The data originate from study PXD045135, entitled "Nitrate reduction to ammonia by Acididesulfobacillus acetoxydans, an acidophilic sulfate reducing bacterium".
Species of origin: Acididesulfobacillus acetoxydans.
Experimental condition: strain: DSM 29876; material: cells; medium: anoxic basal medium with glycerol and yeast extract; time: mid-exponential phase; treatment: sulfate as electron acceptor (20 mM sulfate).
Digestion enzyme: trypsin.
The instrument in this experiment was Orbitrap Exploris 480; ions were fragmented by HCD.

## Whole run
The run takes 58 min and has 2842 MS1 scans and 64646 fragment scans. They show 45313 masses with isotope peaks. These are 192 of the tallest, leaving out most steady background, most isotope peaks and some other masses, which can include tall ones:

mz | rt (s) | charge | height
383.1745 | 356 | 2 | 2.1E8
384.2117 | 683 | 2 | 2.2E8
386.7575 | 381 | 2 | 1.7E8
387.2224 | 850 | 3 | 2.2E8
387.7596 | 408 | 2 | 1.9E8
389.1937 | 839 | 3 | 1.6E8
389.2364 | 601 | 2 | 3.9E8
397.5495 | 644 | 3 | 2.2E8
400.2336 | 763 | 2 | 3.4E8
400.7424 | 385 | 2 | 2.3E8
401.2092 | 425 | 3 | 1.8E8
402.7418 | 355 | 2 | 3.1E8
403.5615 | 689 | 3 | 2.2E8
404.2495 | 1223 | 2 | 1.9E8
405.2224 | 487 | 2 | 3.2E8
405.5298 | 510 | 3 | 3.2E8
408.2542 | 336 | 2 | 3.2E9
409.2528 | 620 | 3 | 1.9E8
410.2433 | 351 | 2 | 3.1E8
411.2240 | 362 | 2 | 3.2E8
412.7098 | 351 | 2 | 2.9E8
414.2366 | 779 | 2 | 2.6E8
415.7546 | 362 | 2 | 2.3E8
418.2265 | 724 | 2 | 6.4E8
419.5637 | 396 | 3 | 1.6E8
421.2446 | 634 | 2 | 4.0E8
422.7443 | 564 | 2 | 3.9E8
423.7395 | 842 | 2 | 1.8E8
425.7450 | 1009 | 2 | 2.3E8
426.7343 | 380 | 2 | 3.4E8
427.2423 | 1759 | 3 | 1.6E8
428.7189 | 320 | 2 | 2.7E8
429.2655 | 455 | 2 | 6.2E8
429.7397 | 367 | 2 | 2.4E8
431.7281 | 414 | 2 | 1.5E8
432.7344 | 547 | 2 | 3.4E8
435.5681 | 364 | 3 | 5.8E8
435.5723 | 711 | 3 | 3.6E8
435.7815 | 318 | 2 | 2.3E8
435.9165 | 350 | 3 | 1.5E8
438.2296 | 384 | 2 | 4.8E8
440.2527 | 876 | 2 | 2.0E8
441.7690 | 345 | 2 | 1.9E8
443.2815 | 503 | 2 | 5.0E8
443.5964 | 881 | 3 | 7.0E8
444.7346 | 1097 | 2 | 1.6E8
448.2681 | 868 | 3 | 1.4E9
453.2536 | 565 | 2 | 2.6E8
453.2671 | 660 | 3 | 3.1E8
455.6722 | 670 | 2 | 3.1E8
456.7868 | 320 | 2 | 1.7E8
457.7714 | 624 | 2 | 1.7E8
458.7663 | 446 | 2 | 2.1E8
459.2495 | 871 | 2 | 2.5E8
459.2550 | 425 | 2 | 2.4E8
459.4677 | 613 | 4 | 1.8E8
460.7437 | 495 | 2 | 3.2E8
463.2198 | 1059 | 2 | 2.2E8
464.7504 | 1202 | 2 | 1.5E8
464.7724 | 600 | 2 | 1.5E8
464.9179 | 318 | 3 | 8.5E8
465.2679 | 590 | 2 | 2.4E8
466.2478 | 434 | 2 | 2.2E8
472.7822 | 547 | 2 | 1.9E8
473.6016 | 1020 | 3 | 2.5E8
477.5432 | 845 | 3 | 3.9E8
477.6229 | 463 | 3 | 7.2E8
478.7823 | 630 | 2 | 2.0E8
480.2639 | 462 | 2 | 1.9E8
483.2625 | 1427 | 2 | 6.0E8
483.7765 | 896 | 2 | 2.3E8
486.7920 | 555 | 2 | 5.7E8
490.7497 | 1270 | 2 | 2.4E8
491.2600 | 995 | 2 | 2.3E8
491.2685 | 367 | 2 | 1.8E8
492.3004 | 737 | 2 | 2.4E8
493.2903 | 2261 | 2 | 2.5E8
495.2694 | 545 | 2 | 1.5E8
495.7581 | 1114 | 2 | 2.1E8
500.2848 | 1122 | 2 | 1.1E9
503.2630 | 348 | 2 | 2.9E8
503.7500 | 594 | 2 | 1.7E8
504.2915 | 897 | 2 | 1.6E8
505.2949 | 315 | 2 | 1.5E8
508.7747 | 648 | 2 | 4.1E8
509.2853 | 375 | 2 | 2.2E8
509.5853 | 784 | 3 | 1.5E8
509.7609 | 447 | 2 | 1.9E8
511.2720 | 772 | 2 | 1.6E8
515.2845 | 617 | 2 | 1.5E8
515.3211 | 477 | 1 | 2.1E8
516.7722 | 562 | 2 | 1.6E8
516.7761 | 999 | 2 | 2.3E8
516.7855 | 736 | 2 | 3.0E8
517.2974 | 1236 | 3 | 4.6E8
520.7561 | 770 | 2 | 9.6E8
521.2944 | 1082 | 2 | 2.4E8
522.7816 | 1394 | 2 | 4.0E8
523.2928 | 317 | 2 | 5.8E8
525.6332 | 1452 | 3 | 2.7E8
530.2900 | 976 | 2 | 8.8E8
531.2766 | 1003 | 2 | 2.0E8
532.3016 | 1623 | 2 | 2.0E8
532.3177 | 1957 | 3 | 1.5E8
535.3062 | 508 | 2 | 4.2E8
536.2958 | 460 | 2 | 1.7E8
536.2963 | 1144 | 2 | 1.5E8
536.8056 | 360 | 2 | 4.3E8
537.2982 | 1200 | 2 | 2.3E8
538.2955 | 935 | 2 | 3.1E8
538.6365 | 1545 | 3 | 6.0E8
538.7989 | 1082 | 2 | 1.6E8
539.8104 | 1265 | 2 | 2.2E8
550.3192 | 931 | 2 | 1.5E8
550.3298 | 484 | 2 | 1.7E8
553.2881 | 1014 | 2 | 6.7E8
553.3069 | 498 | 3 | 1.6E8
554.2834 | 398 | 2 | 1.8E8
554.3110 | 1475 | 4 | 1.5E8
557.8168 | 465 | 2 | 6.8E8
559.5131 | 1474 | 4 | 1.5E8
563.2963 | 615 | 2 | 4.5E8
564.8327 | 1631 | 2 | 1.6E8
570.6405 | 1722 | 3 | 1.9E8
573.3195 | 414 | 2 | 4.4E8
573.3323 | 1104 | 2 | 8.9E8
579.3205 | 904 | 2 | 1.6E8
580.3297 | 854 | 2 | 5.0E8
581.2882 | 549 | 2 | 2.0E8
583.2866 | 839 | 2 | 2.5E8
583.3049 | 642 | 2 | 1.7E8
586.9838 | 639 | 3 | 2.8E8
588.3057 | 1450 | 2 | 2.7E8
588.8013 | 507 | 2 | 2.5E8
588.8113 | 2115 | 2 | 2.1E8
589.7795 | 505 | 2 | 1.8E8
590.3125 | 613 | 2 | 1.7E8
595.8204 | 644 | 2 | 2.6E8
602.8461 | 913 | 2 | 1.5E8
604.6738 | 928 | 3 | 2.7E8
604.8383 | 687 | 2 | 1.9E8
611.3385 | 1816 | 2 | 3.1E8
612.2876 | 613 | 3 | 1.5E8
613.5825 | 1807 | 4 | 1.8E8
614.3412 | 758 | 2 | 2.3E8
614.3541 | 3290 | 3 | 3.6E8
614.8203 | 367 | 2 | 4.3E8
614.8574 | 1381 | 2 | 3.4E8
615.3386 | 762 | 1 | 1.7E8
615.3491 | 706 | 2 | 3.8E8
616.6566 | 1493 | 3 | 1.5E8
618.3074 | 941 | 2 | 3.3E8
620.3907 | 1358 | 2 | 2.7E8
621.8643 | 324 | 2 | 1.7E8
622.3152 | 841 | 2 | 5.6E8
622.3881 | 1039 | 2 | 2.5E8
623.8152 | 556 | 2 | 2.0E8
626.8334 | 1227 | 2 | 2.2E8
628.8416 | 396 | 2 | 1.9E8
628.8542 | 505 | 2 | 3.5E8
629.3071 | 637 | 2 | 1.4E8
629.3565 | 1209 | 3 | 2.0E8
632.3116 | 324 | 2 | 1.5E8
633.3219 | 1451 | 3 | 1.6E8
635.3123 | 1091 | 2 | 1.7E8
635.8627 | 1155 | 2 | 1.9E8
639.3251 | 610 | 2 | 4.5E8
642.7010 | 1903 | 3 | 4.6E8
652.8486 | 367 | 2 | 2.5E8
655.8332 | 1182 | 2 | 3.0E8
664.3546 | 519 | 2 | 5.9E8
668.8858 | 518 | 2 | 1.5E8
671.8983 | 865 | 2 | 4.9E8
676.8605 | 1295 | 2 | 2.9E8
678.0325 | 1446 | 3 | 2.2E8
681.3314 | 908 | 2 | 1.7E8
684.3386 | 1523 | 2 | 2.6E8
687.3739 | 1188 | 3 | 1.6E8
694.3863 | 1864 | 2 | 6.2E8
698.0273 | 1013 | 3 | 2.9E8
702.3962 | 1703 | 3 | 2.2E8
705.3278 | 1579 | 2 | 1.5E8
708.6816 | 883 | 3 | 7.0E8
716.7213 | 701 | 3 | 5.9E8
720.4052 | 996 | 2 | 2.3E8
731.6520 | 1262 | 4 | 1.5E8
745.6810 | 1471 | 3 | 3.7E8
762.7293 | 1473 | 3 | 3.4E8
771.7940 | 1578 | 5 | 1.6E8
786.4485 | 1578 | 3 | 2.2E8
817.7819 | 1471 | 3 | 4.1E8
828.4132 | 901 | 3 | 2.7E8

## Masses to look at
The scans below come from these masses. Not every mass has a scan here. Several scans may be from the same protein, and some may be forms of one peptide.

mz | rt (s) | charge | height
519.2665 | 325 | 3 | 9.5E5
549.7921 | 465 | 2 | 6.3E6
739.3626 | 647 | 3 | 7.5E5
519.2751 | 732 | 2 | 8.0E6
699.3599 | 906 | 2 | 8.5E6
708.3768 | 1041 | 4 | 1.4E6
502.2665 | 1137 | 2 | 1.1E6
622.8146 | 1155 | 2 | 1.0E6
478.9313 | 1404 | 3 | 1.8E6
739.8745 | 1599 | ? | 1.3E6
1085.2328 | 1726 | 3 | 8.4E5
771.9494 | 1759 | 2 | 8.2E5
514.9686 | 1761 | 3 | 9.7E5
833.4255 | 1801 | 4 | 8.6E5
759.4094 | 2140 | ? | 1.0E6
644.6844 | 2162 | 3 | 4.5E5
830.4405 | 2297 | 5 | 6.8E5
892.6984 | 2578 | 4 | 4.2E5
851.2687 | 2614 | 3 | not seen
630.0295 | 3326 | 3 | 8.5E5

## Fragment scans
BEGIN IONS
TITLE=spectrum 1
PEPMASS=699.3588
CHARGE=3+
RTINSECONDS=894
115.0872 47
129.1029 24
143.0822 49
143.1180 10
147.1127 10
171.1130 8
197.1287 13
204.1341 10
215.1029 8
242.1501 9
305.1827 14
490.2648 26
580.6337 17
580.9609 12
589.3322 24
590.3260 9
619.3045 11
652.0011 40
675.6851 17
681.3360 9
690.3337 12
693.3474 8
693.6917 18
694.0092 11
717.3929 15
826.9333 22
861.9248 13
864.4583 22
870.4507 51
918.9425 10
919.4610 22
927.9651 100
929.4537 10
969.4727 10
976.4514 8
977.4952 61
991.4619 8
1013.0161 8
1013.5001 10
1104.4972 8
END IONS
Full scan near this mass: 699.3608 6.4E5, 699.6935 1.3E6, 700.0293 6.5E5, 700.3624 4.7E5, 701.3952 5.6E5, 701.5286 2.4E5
Fragment annotation: -
Top candidate: unknown

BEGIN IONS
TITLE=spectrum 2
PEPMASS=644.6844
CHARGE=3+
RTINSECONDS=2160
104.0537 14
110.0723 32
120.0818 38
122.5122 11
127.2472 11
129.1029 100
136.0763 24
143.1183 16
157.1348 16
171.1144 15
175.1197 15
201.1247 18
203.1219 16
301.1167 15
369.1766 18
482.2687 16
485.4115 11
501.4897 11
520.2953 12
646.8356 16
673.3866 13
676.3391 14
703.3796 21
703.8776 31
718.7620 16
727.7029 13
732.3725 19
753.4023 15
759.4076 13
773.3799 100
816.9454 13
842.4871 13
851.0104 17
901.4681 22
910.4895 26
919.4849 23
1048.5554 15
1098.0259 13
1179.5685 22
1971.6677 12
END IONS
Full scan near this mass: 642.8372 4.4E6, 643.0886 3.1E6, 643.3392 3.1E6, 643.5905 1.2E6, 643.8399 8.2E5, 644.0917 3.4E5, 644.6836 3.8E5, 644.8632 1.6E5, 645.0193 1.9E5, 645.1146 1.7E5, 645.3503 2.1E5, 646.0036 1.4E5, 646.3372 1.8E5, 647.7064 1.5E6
Fragment annotation: 175.1197 [y1]; 676.3391 [y6]; 773.3799 [y7]; 901.4681 [y8]; 1048.5554 [y9]; 1179.5685 [y10]; 646.8356 [y11++]; 703.3796 [y12++]; 816.9454 [y14++]; 171.1144 [b2]; 143.1183 [a2]; 301.1167 [int. GEN]; 520.2953 [int. LMFK]; 104.0537 [imm M]; 120.0818 [imm F]; 703.8776 [y12++ isotope]
Top candidate: LGENILLMFKPETAEAR - very strong, 99%

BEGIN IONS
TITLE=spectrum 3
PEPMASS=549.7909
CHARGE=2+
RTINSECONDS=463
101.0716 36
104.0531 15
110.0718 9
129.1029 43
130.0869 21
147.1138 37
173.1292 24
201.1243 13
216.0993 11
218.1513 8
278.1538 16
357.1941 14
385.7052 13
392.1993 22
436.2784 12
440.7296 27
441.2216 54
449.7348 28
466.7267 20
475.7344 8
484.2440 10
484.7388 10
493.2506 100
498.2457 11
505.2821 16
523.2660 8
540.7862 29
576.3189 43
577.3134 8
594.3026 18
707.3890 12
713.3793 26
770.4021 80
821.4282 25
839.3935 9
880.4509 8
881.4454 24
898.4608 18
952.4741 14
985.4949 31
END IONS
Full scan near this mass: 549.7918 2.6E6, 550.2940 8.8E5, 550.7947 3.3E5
Fragment annotation: 147.1138 [y1]; 278.1538 [y2]; 392.1993 [y3]; 505.2821 [y4]; 576.3189 [y5]; 713.3793 [y6]; 357.1941 [y6++]; 770.4021 [y7]; 385.7052 [y7++]; 898.4608 [y8]; 449.7348 [y8++]; 985.4949 [y9]; 493.2506 [y9++]; 201.1243 [b2]; 523.2660 [b5]; 594.3026 [b6]; 707.3890 [b7]; 821.4282 [b8]; 952.4741 [b9]; 129.1029 [y1-H2O]; 130.0869 [y1-NH3]; 441.2216 [y8-NH3++]; 484.2440 [y9-H2O++]; 484.7388 [y9-NH3++]; 173.1292 [a2]; 540.7862 [precursor-H2O++]; 216.0993 [int. SQ]; 101.0716 [imm Q]; 104.0531 [imm M]; 110.0718 [imm H]
Top candidate: LSQGHALNMK - very strong, 99%

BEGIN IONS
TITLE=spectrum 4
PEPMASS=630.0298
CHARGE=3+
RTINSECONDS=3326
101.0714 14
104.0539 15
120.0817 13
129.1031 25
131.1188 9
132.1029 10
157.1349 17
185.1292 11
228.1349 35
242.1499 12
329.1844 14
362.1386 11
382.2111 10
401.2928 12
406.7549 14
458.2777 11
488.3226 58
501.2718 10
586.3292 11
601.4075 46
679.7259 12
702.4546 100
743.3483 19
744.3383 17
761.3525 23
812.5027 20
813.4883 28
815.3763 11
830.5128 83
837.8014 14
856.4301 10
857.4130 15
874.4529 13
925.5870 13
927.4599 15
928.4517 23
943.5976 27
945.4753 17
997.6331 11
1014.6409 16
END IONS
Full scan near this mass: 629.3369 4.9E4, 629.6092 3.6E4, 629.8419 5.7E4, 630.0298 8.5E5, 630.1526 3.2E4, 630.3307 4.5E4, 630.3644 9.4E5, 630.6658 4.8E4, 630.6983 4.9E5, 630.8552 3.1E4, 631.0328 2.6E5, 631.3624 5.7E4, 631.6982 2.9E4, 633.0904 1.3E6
Fragment annotation: 132.1029 [y1]; 401.2928 [y3]; 488.3226 [y4]; 601.4075 [y5]; 702.4546 [y6]; 830.5128 [y7]; 943.5976 [y8]; 1014.6409 [y9]; 228.1349 [b2]; 329.1844 [b3]; 501.2718 [b5]; 761.3525 [b7]; 874.4529 [b8]; 945.4753 [b9]; 812.5027 [y7-H2O]; 813.4883 [y7-NH3]; 406.7549 [y7-H2O++]; 925.5870 [y8-H2O]; 382.2111 [b4-H2O]; 743.3483 [b7-H2O]; 744.3383 [b7-NH3]; 856.4301 [b8-H2O]; 857.4130 [b8-NH3]; 927.4599 [b9-H2O]; 928.4517 [b9-NH3]; 157.1349 [int. LA-CO]; 185.1292 [int. LA]; 242.1499 [int. LQ]; 362.1386 [int. TME]; 458.2777 [int. TLSR]; 101.0714 [imm Q]; 104.0539 [imm M]
Top candidate: LNTATMELALQTLSRIL - very strong, 99%

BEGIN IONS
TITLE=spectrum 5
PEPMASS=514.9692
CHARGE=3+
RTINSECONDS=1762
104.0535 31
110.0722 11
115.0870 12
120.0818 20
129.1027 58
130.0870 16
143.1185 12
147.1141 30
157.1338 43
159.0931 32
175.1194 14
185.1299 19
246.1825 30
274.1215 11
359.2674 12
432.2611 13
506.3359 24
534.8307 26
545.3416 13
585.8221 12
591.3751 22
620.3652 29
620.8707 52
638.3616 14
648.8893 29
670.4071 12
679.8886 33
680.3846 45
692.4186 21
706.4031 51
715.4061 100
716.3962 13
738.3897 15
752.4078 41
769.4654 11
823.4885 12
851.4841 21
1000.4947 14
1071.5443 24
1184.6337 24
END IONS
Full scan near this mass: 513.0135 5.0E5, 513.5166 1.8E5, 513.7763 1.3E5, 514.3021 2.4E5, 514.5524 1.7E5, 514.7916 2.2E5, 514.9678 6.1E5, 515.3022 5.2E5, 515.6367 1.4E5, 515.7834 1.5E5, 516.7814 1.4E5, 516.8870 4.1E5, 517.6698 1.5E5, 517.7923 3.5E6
Fragment annotation: 147.1141 [y1]; 246.1825 [y2]; 359.2674 [y3]; 506.3359 [y4]; 692.4186 [y5]; 679.8886 [y11++]; 715.4061 [y12++]; 185.1299 [b2]; 638.3616 [b6]; 752.4078 [b7]; 851.4841 [b8]; 1184.6337 [b10]; 129.1027 [y1-H2O]; 130.0870 [y1-NH3]; 706.4031 [y12-H2O++]; 157.1338 [a2]; 823.4885 [a8]; 120.0818 [imm F]; 159.0931 [imm W]; 680.3846 [y11++ isotope]
Top candidate: LAERPANVWFIVK - very strong, 99%

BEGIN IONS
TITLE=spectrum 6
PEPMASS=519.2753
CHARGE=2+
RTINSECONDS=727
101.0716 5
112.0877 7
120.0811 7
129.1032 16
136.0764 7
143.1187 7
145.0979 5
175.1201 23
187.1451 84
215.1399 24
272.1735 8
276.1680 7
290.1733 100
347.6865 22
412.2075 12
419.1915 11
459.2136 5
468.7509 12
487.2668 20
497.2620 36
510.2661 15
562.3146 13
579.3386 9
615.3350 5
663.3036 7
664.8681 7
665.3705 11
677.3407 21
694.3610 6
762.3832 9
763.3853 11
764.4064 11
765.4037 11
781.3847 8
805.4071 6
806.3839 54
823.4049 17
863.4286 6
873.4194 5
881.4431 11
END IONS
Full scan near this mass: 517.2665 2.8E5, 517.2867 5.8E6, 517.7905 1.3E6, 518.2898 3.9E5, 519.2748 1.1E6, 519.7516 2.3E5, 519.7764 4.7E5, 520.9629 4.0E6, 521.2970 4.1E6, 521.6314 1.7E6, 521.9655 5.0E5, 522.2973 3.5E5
Fragment annotation: 175.1201 [y1]; 276.1680 [y2]; 579.3386 [y4]; 290.1733 [y4++]; 694.3610 [y5]; 347.6865 [y5++]; 823.4049 [y6]; 412.2075 [y6++]; 468.7509 [y7++]; 215.1399 [b2]; 459.2136 [b4]; 762.3832 [b6]; 863.4286 [b7]; 562.3146 [y4-NH3]; 677.3407 [y5-NH3]; 806.3839 [y6-NH3]; 187.1451 [a2]; 510.2661 [precursor-H2O++]; 112.0877 [imm R-NH3]; 120.0811 [imm F]
Top candidate: TLEDFRTR - very strong, 99%

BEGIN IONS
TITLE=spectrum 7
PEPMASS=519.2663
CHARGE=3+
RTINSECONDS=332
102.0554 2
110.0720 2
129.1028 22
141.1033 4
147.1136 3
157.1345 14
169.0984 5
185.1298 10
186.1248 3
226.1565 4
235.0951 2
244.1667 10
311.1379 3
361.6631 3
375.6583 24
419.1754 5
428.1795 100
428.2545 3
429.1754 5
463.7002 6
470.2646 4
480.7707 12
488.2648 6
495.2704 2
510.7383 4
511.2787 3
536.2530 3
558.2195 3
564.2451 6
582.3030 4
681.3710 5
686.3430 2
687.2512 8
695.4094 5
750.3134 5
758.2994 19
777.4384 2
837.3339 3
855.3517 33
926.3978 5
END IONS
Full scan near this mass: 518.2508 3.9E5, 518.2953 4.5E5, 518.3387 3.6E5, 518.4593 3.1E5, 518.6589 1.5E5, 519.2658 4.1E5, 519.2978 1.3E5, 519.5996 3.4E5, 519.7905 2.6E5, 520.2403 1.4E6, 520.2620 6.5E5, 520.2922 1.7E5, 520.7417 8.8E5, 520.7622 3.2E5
Fragment annotation: -
Top candidate: unassigned

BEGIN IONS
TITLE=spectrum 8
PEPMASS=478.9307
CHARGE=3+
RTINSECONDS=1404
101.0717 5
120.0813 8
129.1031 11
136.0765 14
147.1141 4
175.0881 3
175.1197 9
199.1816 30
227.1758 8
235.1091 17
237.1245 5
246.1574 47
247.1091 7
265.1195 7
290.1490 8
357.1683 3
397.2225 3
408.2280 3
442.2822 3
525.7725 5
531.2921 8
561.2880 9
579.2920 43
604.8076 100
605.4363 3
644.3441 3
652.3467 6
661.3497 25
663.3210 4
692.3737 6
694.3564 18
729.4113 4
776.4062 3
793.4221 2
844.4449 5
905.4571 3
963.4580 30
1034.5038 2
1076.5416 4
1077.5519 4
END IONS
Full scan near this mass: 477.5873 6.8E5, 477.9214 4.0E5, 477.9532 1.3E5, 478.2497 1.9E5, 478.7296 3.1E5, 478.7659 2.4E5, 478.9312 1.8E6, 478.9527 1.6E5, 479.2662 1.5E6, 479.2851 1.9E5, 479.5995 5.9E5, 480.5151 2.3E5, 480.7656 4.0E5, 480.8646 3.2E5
Fragment annotation: 175.1197 [y1]; 246.1574 [y2]; 397.2225 [y6++]; 525.7725 [y8++]; 561.2880 [y9++]; 604.8076 [y10++]; 661.3497 [y11++]; 227.1758 [b2]; 663.3210 [y5-NH3]; 776.4062 [y6-NH3]; 905.4571 [y7-NH3]; 652.3467 [y11-H2O++]; 199.1816 [a2]; 101.0717 [imm Q]; 136.0765 [imm Y]
Top candidate: LLSAQELYRDAR - very strong, 99%

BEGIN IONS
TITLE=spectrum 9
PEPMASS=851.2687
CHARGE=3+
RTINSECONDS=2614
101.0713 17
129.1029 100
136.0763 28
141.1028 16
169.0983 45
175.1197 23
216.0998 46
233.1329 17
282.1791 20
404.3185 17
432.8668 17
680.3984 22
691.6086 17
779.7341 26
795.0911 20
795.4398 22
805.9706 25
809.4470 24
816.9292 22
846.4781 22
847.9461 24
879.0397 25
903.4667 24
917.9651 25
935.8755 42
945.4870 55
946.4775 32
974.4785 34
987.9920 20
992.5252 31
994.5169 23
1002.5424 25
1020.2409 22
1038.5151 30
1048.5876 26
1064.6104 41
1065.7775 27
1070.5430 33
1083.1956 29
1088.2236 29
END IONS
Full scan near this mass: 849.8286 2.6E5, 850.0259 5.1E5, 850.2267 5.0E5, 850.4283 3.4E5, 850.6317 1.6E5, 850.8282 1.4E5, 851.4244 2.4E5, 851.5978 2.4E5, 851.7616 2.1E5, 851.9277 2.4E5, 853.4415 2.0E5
Fragment annotation: -
Top candidate: not identified

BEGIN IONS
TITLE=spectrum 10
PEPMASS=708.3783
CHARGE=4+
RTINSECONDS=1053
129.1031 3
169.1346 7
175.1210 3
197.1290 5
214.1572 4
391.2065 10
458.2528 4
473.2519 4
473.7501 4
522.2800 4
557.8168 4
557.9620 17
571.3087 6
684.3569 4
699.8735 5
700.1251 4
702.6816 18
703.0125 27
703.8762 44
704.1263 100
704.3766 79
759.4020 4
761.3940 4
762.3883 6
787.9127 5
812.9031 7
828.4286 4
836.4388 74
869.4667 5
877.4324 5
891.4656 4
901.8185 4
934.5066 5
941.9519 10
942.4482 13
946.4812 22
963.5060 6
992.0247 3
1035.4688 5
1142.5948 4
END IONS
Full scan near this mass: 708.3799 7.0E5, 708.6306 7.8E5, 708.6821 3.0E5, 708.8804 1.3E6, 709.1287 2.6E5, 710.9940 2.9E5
Fragment annotation: 175.1210 [y1]; 458.2528 [y3]; 684.3569 [y5]; 391.2065 [y6++]; 759.4020 [y12++]; 787.9127 [y13++]; 836.4388 [y14++]; 557.9620 [y14+++]; 934.5066 [y16++]; 963.5060 [b10]; 761.3940 [b7-NH3]; 946.4812 [b10-NH3]; 473.2519 [b10-H2O++]; 1142.5948 [b12-NH3]; 571.3087 [b12-H2O++]; 703.8762 [precursor-H2O++++]; 704.1263 [precursor-NH3++++]; 169.1346 [int. PV-CO]; 197.1290 [int. PV]; 473.7501 [b10-H2O++ isotope]; 704.3766 [precursor-NH3++++ isotope]
Top candidate: QPVRPAEAGGPVPGPPREEKPPEPWR - strong, 90%

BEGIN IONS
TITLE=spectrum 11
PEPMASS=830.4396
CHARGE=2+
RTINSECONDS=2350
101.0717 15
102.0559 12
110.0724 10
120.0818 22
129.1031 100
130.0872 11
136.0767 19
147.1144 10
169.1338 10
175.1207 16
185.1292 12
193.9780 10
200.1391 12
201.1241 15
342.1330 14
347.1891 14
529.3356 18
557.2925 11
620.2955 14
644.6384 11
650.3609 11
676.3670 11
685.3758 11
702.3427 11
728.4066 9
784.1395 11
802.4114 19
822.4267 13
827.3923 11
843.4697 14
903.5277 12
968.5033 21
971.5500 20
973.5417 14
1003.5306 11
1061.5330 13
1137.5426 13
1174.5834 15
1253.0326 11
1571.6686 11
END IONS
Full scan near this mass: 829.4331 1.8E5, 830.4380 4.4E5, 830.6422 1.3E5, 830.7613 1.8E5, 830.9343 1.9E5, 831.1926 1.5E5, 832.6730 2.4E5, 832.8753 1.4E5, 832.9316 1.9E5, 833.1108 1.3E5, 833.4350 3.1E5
Fragment annotation: -
Top candidate: unassigned

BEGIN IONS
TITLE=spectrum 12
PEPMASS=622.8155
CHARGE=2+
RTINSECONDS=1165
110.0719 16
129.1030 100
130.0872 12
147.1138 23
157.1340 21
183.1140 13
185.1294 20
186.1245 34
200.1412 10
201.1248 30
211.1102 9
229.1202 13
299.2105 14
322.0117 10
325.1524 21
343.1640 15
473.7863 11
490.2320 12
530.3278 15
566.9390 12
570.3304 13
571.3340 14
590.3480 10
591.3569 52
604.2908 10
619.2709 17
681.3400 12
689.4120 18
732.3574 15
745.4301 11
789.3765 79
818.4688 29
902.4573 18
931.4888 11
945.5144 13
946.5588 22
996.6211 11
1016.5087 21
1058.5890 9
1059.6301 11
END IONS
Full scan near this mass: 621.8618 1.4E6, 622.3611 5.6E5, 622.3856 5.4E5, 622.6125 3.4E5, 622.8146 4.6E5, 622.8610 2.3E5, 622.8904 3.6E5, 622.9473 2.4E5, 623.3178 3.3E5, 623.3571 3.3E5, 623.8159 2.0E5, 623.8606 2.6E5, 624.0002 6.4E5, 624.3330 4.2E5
Fragment annotation: 490.2320 [y4]; 619.2709 [y5]; 732.3574 [y6]; 789.3765 [y7]; 902.4573 [y8]; 1016.5087 [y9]; 229.1202 [b2]; 343.1640 [b3]; 211.1102 [b2-H2O]; 325.1524 [b3-H2O]; 201.1248 [a2]
Top candidate: EVNLGLEEREG - very strong, 99%

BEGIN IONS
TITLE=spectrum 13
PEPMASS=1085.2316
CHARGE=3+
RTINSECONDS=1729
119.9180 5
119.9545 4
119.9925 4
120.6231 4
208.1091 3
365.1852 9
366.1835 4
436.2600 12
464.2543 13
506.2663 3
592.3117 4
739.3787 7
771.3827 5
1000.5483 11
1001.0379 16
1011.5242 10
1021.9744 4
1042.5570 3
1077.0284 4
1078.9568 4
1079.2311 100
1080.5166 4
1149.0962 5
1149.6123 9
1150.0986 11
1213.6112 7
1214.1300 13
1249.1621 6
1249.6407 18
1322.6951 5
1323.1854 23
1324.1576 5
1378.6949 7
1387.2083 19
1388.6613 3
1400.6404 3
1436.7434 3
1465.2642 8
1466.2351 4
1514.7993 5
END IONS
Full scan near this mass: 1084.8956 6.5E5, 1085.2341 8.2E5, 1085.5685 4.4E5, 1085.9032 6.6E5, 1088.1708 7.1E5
Fragment annotation: -
Top candidate: no reliable match

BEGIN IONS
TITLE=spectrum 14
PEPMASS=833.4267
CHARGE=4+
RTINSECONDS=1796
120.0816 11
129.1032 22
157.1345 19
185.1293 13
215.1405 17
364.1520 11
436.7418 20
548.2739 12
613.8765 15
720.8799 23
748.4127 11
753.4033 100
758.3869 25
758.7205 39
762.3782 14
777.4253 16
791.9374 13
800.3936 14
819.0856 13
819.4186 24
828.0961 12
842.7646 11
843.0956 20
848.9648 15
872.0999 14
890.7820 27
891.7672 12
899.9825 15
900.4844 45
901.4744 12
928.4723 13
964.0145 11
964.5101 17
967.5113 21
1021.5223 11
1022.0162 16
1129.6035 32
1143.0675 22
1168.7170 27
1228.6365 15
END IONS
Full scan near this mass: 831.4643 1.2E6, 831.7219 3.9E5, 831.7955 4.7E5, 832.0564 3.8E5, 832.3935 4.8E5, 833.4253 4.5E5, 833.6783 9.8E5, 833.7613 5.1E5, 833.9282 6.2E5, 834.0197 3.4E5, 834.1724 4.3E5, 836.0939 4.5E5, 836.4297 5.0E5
Fragment annotation: 436.7418 [y9++]; 613.8765 [y12++]; 748.4127 [y15++]; 791.9374 [y16++]; 848.9648 [y17++]; 964.0145 [y19++]; 1021.5223 [y20++]; 1143.0675 [y22++]; 762.3782 [y22+++]; 819.0856 [y24+++]; 842.7646 [y25+++]; 890.7820 [y27+++]; 928.4723 [y28+++]; 185.1293 [b2]; 548.2739 [b5]; 758.3869 [y8-NH3]; 157.1345 [a2]; 364.1520 [int. TDF]; 120.0816 [imm F]; 819.4186 [y24+++ isotope]; 843.0956 [y25+++ isotope]; 964.5101 [y19++ isotope]; 1022.0162 [y20++ isotope]
Top candidate: AITDFLGSAGIDQDETNSGPDLKIPGRGVSGSR - strong, 90%

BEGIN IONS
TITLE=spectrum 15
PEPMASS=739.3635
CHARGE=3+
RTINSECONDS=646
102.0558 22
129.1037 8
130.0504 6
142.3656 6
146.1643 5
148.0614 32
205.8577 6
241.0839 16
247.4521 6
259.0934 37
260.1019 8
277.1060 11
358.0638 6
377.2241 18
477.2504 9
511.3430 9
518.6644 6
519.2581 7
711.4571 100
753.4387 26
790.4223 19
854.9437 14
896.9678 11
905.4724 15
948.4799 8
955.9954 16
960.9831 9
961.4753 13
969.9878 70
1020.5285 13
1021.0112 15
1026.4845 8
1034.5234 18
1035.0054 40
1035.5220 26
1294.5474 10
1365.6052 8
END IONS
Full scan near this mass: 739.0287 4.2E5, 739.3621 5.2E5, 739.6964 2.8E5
Fragment annotation: 148.0614 [y1]; 277.1060 [y2]; 1294.5474 [y12]; 1365.6052 [y13]; 511.3430 [b4]; 753.4387 [b6]; 377.2241 [b6++]; 790.4223 [b15++]; 854.9437 [b16++]; 905.4724 [b17++]; 969.9878 [b18++]; 1034.5234 [b19++]; 130.0504 [y1-H2O]; 259.0934 [y2-H2O]; 896.9678 [b17-NH3++]; 960.9831 [b18-H2O++]; 961.4753 [b18-NH3++]; 102.0558 [imm E]
Top candidate: LRQLNQPAGTSARADETEEE at M+1 - strong, 90%

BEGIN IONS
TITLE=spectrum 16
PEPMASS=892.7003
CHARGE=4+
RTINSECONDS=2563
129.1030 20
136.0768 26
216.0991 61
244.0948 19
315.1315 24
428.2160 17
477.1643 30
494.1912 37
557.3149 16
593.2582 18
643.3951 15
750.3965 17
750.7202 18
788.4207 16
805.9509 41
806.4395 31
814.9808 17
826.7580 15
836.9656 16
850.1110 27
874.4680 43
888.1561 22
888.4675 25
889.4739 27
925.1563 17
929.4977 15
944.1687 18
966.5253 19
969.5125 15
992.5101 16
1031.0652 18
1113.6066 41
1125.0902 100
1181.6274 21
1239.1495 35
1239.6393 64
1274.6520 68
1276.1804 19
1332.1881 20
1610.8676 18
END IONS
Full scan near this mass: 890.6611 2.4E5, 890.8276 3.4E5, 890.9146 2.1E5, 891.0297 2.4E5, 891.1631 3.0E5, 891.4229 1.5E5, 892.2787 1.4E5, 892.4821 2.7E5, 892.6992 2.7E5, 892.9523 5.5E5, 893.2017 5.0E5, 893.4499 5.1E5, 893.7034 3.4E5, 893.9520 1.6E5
Fragment annotation: 643.3951 [y6]; 1113.6066 [y10]; 557.3149 [y10++]; 1610.8676 [y15]; 805.9509 [y15++]; 874.4680 [y16++]; 966.5253 [y18++]; 1031.0652 [y19++]; 1125.0902 [y21++]; 750.3965 [y21+++]; 1181.6274 [y22++]; 1239.1495 [y23++]; 1274.6520 [y24++]; 850.1110 [y24+++]; 992.5101 [y28+++]; 216.0991 [b2]; 494.1912 [b4]; 593.2582 [b5]; 477.1643 [b4-NH3]; 244.0948 [int. DQ]; 315.1315 [int. ADQ]; 428.2160 [int. ADQL]; 136.0768 [imm Y]
Top candidate: TNYDVADQLADIGMEAIHPNASKPLEMAGINLR - strong, 90%

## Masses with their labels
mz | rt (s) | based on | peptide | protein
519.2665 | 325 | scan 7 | unknown | -
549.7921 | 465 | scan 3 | LSQGHALNMK | buk
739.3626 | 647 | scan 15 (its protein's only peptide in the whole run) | LRQLNQPAGTSARADETEEE at M+1 | AMP-dependent synthetase/ligase (A0A8S0W2X9) (rests on one peptide)
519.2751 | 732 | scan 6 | TLEDFRTR | Nicotinate phosphoribosyltransferase (A0A8S0Y237)
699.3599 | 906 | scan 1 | unknown | -
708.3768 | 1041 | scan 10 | QPVRPAEAGGPVPGPPREEKPPEPWR | Anthranilate synthase (A0A8S0XC57)
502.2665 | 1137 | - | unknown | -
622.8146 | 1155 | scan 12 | EVNLGLEEREG | Nicotinate phosphoribosyltransferase (A0A8S0Y237)
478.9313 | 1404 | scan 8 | LLSAQELYRDAR | Ferric uptake regulator family (A0A8S0X303)
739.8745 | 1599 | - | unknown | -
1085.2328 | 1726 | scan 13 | unknown | -
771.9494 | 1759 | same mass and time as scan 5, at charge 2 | LAERPANVWFIVK | proline dehydrogenase (A0A8S0W7X8)
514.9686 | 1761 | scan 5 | LAERPANVWFIVK | proline dehydrogenase (A0A8S0W7X8)
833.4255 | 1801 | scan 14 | AITDFLGSAGIDQDETNSGPDLKIPGRGVSGSR | Anthranilate synthase (A0A8S0XC57)
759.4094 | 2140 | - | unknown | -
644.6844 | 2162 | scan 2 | LGENILLMFKPETAEAR | Phosphate propanoyltransferase (A0A8S0XCS4)
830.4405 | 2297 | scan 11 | unknown | -
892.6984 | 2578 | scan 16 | TNYDVADQLADIGMEAIHPNASKPLEMAGINLR | aspartate kinase (A0A8S0X623)
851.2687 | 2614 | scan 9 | unknown | -
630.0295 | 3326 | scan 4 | LNTATMELALQTLSRIL | Phosphate propanoyltransferase (A0A8S0XCS4)

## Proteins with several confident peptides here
- Scans 2 and 4: 2 peptides of Phosphate propanoyltransferase (DEACI_0805, A0A8S0XCS4). These scans cover residues 380-413 of its 413 residues.
- Scans 6 and 12: 2 peptides of Nicotinate phosphoribosyltransferase (DEACI_0507, A0A8S0Y237). These scans cover residues 395-402 and 466-476 of its 476 residues.
- Scans 10 and 14: 2 peptides of Anthranilate synthase (DEACI_2586, A0A8S0XC57). These scans cover residues 214-246 and 303-328 of its 602 residues.